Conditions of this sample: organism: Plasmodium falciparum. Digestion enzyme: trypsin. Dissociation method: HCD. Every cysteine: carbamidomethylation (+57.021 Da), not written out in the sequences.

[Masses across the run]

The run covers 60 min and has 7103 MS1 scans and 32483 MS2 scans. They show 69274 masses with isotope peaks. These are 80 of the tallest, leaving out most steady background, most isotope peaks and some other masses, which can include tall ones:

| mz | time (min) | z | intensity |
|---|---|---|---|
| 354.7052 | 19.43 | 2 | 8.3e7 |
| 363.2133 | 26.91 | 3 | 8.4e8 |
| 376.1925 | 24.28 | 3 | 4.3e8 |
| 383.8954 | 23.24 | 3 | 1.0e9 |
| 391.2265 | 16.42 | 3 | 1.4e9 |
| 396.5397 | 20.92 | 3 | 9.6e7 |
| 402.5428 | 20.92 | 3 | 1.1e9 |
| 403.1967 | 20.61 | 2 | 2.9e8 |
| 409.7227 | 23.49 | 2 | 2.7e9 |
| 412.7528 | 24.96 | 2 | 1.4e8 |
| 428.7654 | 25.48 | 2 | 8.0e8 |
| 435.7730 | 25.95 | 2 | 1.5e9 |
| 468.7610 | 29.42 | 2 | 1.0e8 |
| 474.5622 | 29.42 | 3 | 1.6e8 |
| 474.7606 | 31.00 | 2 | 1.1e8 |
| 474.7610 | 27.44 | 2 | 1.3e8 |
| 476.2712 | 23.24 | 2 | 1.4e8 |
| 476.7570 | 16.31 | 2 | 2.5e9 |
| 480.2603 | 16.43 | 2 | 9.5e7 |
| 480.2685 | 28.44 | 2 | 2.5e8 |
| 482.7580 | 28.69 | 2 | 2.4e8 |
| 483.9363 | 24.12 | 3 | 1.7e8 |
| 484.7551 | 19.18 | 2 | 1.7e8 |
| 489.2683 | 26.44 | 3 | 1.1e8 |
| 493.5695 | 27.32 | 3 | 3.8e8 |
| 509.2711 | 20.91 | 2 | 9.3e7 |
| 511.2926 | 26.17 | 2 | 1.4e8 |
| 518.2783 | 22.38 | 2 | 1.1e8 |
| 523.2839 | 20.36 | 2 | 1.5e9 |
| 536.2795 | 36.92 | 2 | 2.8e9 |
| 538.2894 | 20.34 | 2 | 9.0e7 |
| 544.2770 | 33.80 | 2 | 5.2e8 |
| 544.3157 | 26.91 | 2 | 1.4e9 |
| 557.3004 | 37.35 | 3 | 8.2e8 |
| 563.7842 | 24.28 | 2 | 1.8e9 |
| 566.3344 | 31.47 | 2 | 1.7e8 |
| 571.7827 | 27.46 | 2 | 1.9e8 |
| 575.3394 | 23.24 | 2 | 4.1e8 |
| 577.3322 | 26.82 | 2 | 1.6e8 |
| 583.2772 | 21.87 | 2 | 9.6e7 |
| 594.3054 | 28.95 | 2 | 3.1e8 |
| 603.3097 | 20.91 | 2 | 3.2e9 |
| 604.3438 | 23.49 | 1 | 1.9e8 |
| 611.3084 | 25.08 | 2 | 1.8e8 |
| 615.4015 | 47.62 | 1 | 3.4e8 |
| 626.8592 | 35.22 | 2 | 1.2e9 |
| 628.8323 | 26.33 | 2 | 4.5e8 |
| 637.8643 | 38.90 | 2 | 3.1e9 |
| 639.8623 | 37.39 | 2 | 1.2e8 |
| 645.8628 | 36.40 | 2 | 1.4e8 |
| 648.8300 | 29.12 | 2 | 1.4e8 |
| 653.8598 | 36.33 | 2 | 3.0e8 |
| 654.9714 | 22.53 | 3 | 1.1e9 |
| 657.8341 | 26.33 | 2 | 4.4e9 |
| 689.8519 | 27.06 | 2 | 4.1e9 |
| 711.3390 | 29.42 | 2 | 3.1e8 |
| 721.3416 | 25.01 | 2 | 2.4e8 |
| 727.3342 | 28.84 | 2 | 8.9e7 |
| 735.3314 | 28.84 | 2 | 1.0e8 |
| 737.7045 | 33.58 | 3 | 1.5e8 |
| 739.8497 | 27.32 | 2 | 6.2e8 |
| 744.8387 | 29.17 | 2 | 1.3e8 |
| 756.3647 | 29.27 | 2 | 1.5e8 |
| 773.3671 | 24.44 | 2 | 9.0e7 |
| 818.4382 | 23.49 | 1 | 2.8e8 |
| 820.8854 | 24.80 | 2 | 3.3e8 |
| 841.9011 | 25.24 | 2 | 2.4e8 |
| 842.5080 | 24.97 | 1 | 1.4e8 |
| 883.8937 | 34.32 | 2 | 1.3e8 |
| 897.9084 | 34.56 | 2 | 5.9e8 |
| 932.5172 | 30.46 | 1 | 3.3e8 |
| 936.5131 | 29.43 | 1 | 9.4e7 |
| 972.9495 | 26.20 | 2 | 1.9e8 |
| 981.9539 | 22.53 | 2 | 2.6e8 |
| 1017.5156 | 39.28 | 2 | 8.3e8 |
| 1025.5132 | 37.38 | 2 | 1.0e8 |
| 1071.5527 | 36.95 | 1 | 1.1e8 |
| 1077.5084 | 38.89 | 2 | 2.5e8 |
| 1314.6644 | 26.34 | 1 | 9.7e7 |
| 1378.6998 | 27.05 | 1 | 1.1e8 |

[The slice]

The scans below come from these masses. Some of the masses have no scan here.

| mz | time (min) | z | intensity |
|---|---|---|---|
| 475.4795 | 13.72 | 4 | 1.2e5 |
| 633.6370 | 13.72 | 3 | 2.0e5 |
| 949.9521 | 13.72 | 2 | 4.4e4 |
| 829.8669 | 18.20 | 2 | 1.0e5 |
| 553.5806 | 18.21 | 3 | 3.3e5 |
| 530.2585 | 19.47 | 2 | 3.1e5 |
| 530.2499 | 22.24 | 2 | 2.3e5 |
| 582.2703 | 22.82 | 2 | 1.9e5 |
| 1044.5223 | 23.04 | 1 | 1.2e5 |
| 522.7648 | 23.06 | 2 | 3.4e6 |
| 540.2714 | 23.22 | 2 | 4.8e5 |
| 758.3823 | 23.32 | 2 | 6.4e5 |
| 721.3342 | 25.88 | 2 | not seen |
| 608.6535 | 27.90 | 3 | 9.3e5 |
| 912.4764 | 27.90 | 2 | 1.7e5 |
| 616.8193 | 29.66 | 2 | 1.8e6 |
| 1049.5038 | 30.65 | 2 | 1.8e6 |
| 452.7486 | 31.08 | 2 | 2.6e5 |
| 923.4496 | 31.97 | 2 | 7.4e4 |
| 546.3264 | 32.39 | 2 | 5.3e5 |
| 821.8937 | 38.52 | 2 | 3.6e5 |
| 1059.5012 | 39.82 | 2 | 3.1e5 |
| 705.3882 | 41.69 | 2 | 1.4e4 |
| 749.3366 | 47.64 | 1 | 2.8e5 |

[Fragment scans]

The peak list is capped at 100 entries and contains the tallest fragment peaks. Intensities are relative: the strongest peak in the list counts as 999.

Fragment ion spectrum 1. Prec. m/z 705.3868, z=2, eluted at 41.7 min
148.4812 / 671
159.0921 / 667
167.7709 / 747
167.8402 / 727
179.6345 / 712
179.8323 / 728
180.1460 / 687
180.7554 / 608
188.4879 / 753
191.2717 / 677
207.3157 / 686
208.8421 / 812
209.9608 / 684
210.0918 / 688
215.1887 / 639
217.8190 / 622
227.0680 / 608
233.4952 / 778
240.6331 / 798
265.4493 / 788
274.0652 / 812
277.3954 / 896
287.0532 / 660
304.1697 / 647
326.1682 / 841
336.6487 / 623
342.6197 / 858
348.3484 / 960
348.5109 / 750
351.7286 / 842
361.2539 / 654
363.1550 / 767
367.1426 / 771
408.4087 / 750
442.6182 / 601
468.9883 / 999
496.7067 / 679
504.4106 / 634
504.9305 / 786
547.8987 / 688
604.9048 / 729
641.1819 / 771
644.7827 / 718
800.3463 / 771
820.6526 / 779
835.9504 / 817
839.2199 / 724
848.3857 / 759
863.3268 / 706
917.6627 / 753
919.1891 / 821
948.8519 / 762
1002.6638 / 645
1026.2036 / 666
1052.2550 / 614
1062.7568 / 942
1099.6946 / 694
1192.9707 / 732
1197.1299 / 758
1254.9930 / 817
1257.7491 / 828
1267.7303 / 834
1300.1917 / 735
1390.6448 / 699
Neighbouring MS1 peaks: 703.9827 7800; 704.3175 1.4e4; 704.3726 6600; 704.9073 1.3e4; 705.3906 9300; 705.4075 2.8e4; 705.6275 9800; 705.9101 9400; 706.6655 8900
Peptide: GLHSGWARKLER
Reliability: unlikely
Could also be: CDMSKLITTIVK as its M+1 isotope [unlikely]
The evidence is split between these peptides.
Fragment annotation under the best match: 159.0921 = imm W

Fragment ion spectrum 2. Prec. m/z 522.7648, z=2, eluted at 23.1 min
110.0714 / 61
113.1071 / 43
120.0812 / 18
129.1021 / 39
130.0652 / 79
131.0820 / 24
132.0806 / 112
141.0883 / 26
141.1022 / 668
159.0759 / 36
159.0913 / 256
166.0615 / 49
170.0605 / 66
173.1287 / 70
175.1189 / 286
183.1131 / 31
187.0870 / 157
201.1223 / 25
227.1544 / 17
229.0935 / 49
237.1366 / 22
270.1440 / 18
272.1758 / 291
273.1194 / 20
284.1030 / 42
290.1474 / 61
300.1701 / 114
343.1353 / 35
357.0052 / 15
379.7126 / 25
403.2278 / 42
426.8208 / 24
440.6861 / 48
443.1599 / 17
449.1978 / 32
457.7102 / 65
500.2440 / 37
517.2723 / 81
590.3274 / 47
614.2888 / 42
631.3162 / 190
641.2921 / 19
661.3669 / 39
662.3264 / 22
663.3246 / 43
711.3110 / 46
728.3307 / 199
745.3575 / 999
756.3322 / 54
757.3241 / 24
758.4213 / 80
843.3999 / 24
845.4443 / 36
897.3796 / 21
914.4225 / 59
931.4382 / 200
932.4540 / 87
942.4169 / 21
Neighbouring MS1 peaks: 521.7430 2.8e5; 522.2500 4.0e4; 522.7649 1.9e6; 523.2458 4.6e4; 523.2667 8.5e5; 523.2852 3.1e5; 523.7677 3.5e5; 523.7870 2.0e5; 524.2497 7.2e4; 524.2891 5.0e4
Peptide: LWNNNIDR
Reliability: confident
Fragment annotation: 159.0913 = imm W | 175.1189 = y(1) | 229.0935 = internal NN | 272.1758 = a(2) | 273.1194 = y(2)-NH3 | 290.1474 = y(2) | 300.1701 = b(2) | 343.1353 = internal NNN | 403.2278 = y(3) | 457.7102 = y(7)-NH3^2 | 500.2440 = y(4)-NH3 | 517.2723 = y(4) | 614.2888 = y(5)-NH3 | 631.3162 = y(5) | 728.3307 = y(6)-NH3 | 745.3575 = y(6) | 931.4382 = y(7)

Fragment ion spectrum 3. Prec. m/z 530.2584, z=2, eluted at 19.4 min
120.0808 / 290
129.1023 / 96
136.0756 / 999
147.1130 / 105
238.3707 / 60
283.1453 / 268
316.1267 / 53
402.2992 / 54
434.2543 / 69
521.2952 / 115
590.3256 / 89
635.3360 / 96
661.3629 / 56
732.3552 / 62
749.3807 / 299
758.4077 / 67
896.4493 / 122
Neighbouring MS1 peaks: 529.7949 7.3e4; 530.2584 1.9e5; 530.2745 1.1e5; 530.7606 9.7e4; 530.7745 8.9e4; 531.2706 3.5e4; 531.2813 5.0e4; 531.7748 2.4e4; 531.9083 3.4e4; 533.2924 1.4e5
Peptide: YFNNSSSIK
Reliability: confident
Fragment annotation: 120.0808 = imm F | 129.1023 = y(1)-H2O | 136.0756 = imm Y | 147.1130 = y(1) | 283.1453 = a(2) | 316.1267 = internal NNS | 521.2952 = y(5) | 635.3360 = y(6) | 732.3552 = y(7)-NH3 | 749.3807 = y(7) | 896.4493 = y(8)

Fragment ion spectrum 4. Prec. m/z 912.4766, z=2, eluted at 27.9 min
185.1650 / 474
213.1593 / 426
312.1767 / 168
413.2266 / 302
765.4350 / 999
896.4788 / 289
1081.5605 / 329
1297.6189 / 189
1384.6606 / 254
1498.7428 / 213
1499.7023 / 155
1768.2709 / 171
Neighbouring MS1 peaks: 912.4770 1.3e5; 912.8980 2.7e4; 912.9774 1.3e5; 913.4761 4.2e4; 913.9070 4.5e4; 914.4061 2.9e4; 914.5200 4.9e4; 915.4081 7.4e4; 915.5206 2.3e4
Peptide: VIINSTDNAMPGVVTHR
Reliability: confident
Fragment annotation: 185.1650 = a(2) | 213.1593 = b(2) | 312.1767 = y(2) | 413.2266 = y(3) | 765.4350 = y(7) | 896.4788 = y(8) | 1081.5605 = y(10) | 1297.6189 = y(12) | 1384.6606 = y(13)

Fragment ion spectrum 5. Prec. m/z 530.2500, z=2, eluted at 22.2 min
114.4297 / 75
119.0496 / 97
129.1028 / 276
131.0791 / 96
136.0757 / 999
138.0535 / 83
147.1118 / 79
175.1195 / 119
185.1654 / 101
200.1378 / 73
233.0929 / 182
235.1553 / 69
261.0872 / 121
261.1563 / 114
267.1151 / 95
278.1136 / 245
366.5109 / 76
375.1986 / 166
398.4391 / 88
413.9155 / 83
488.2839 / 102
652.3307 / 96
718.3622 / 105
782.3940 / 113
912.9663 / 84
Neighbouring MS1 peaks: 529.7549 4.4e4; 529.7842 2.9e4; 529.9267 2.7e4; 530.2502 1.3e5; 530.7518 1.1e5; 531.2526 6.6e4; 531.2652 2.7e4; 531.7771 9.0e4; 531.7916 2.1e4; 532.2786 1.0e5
Peptide: YNMYINNK
Reliability: confident
Fragment annotation: 129.1028 = y(1)-H2O | 136.0757 = imm Y | 147.1118 = y(1) | 261.0872 = b(2)-NH3 | 261.1563 = y(2) | 278.1136 = b(2) | 375.1986 = y(3) | 488.2839 = y(4) | 782.3940 = y(6)

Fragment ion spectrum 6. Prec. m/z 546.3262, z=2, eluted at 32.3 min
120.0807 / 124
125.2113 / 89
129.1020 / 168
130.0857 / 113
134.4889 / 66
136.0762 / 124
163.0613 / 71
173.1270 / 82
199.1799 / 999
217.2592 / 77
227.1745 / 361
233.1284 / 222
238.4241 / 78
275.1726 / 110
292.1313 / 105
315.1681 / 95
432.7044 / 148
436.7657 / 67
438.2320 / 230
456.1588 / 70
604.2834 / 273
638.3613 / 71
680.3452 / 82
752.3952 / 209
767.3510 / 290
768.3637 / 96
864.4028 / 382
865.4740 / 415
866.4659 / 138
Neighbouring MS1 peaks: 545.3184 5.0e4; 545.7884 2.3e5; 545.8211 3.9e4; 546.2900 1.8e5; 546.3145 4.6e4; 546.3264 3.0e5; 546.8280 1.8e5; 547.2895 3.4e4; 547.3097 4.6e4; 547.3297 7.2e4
Peptide: LLLNSIYQK
Reliability: confident
Fragment annotation: 129.1020 = y(1)-H2O | 130.0857 = y(1)-NH3 | 136.0762 = imm Y | 199.1799 = a(2) | 227.1745 = b(2) | 275.1726 = y(2) | 292.1313 = internal YQ | 315.1681 = internal LNS | 438.2320 = y(3) | 638.3613 = y(5) | 752.3952 = y(6) | 865.4740 = y(7)

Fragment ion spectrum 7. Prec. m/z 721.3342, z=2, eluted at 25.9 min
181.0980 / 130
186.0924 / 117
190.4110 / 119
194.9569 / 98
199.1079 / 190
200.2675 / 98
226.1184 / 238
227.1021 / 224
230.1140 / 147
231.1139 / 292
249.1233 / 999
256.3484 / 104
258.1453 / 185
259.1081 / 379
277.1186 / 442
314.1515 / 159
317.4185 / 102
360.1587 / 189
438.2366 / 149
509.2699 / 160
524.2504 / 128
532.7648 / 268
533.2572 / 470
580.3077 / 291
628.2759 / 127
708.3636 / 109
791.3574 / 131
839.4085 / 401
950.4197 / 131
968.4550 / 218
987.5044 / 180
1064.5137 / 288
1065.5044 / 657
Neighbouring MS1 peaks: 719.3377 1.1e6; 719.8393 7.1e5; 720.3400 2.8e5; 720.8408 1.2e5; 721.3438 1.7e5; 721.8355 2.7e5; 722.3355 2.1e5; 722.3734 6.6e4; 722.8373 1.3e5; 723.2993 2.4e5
Peptide: no reliable match

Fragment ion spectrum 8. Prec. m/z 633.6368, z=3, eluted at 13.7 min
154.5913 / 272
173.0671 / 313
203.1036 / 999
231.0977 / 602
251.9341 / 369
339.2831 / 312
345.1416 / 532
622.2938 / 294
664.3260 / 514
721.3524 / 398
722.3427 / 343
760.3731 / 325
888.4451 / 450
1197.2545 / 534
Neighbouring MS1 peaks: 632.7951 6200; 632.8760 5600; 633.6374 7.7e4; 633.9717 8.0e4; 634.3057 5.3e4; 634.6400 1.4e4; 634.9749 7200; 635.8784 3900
Peptide: TENINSSGAHKNINEDR
Reliability: probable
Fragment annotation: 203.1036 = a(2) | 231.0977 = b(2) | 345.1416 = b(3) | 664.3260 = y(12)^2 | 721.3524 = y(13)^2 | 760.3731 = y(6) | 888.4451 = y(7)

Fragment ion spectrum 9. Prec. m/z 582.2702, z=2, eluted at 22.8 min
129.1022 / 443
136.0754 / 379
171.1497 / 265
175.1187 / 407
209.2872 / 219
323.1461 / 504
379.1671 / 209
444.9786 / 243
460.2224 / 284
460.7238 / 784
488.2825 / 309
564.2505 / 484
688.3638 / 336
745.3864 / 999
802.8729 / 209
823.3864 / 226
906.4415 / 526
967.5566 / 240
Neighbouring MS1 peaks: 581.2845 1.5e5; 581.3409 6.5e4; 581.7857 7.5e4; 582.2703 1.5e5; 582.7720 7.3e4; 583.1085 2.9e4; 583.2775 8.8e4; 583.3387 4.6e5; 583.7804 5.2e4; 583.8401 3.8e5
Peptide: unassigned

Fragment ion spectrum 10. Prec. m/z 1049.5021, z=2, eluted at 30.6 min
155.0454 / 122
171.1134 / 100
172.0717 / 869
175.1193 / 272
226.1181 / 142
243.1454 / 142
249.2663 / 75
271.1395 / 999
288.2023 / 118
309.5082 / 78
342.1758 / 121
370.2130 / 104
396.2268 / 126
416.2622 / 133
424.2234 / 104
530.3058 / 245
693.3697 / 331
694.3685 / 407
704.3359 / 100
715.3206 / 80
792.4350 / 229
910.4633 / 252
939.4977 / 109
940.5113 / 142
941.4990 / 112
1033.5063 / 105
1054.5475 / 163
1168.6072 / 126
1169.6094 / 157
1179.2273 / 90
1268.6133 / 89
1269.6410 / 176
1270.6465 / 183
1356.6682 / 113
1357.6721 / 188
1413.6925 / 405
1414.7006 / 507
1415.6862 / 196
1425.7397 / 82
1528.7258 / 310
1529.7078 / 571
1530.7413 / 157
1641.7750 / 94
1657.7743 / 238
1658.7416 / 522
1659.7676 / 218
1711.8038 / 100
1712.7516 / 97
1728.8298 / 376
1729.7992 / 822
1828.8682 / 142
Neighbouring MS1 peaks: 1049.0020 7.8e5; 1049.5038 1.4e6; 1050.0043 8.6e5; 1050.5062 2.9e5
Peptide: GNVVAEDGSTNN[+0.9840]FVYNQIR
Reliability: probable
Could also be: GNVVAEDGSTN[+0.9840]NFVYNQIR [unlikely]
The site of the modification is ambiguous.
Fragment annotation under the best match: 155.0454 = b(2)-NH3 | 171.1134 = internal VA | 172.0717 = b(2) | 175.1193 = y(1) | 243.1454 = a(3) | 271.1395 = b(3) | 288.2023 = y(2) | 370.2130 = b(4) | 416.2622 = y(3) | 424.2234 = b(5)-NH3 | 530.3058 = y(4) | 693.3697 = y(5) | 792.4350 = y(6) | 939.4977 = y(7) | 1054.5475 = y(8) | 1269.6410 = y(10) | 1270.6465 = y(10) M+1 | 1356.6682 = y(11) | 1413.6925 = y(12) | 1414.7006 = y(12) M+1 | 1528.7258 = y(13) | 1657.7743 = y(14)

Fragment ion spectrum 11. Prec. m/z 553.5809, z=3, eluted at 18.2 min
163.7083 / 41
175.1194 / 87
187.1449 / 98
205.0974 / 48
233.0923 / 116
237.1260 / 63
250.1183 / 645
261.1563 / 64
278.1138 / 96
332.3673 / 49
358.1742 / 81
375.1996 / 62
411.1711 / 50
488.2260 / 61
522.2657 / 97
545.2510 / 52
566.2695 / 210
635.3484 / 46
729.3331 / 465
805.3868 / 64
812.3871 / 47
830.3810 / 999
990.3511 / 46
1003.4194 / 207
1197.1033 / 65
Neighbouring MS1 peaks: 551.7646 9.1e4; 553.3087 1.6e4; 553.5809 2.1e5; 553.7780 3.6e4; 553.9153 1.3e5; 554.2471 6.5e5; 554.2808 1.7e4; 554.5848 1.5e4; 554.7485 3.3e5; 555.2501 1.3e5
Peptide: SNNHNNNDNLFNNK
Reliability: probable
Fragment annotation: 261.1563 = y(2) | 358.1742 = y(3)-NH3 | 375.1996 = y(3) | 522.2657 = y(4) | 635.3484 = y(5) | 729.3331 = y(12)^2

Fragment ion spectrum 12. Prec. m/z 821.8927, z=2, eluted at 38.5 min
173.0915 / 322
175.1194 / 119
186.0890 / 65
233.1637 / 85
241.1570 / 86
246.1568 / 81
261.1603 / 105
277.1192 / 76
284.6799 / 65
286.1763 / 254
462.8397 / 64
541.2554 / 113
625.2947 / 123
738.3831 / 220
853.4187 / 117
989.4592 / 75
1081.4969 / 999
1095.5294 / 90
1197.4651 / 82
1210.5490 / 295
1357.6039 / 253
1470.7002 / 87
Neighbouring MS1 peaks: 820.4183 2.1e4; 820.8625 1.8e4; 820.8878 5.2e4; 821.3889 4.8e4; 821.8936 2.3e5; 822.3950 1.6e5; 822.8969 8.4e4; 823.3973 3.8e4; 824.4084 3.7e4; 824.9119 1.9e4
Peptide: TALFEPMDISYAER
Reliability: confident
Fragment annotation: 173.0915 = b(2) | 175.1194 = y(1) | 233.1637 = internal LF-CO | 261.1603 = internal LF | 277.1192 = internal FE | 286.1763 = b(3) | 541.2554 = y(9)^2 | 625.2947 = y(5) | 738.3831 = y(6) | 853.4187 = y(7) | 1081.4969 = y(9) | 1210.5490 = y(10) | 1357.6039 = y(11) | 1470.7002 = y(12)

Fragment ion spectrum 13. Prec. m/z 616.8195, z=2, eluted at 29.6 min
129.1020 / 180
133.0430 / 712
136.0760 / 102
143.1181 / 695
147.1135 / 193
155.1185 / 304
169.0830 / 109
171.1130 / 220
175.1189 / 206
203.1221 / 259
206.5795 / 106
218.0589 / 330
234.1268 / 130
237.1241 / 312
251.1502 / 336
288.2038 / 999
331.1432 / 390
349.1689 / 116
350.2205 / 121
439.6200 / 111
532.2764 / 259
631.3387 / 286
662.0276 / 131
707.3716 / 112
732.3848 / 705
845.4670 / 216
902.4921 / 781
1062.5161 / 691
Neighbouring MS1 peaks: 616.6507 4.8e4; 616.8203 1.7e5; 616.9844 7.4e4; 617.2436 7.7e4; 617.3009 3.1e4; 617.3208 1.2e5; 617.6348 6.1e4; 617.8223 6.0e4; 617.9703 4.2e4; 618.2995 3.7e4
Peptide: AVCGLTVEDIR
Reliability: confident
Fragment annotation: 133.0430 = imm C(cam) | 143.1181 = a(2) | 171.1130 = b(2) | 175.1189 = y(1) | 218.0589 = internal CG | 288.2038 = y(2) | 331.1432 = b(3) | 532.2764 = y(4) | 631.3387 = y(5) | 732.3848 = y(6) | 845.4670 = y(7) | 902.4921 = y(8) | 1062.5161 = y(9)

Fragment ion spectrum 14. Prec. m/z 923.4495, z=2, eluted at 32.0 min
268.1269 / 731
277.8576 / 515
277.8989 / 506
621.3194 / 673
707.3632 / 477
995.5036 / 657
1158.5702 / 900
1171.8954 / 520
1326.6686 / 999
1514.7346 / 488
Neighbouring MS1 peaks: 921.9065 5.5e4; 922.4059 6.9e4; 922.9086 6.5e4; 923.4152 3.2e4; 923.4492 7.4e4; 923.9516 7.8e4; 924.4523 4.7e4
Peptide: FSPTSPAYSISSPVYDK
Reliability: probable
Fragment annotation: 621.3194 = y(5) | 995.5036 = y(9) | 1158.5702 = y(10) | 1326.6686 = y(12) | 1514.7346 = y(14)

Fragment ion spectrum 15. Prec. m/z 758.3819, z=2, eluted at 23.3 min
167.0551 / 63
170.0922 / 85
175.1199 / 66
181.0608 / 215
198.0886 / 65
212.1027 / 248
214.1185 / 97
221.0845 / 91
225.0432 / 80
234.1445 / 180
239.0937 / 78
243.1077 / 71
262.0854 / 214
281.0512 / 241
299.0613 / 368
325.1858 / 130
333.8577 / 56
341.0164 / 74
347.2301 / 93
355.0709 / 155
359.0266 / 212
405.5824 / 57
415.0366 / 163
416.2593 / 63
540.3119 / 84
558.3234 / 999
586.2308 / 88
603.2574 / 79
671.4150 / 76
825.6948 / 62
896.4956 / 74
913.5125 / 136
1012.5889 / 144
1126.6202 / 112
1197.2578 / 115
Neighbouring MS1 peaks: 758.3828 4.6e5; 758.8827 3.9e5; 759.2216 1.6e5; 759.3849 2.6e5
Peptide: NM[+15.9949]QNVQNIPNISK
Reliability: confident
Fragment annotation: 198.0886 = b(2)-CH4SO | 212.1027 = internal PN | 214.1185 = internal NV | 234.1445 = y(2) | 243.1077 = internal QN | 262.0854 = b(2) | 325.1858 = internal NIP | 347.2301 = y(3) | 540.3119 = y(5)-H2O | 558.3234 = y(5) | 586.2308 = b(5)-NH3 | 603.2574 = b(5) | 671.4150 = y(6) | 896.4956 = y(8)-NH3 | 913.5125 = y(8) | 1012.5889 = y(9) | 1126.6202 = y(10)

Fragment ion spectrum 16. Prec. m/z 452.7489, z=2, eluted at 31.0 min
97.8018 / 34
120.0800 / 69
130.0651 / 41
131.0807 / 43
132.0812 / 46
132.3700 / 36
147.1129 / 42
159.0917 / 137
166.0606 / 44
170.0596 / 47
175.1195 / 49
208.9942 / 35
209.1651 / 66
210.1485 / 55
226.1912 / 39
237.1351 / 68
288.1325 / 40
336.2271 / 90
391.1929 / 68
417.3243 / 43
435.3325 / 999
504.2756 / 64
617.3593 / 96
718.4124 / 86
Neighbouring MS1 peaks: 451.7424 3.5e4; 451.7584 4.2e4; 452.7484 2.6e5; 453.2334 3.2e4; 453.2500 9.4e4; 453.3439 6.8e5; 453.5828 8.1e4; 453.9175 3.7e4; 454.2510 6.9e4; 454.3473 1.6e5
Peptide: WTILSER
Reliability: confident
Fragment annotation: 159.0917 = imm W | 175.1195 = y(1) | 288.1325 = b(2) | 391.1929 = y(3) | 504.2756 = y(4) | 617.3593 = y(5) | 718.4124 = y(6)

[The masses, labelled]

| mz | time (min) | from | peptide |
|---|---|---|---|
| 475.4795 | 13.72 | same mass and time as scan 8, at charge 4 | TENINSSGAHKNINEDR |
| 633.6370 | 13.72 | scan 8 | TENINSSGAHKNINEDR |
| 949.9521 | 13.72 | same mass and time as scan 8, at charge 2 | TENINSSGAHKNINEDR |
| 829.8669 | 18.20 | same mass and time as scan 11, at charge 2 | SNNHNNNDNLFNNK |
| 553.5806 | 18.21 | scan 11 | SNNHNNNDNLFNNK |
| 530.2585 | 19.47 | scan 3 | YFNNSSSIK |
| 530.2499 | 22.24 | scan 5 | YNMYINNK |
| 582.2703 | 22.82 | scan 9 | unassigned |
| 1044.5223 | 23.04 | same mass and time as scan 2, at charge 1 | LWNNNIDR |
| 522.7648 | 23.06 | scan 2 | LWNNNIDR |
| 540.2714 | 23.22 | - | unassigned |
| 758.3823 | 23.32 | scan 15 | NM[+15.9949]QNVQNIPNISK |
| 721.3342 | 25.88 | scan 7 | unassigned |
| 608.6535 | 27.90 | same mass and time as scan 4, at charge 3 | VIINSTDNAMPGVVTHR |
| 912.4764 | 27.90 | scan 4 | VIINSTDNAMPGVVTHR |
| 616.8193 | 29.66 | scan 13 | AVCGLTVEDIR |
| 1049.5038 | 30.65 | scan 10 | GNVVAEDGSTNN[+0.9840]FVYNQIR (site uncertain) |
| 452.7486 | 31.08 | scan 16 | WTILSER |
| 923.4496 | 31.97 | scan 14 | FSPTSPAYSISSPVYDK |
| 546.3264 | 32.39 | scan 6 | LLLNSIYQK |
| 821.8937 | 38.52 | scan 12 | TALFEPMDISYAER |
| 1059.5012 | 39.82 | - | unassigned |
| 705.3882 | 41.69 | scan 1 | GLHSGWARKLER (only a guess) |
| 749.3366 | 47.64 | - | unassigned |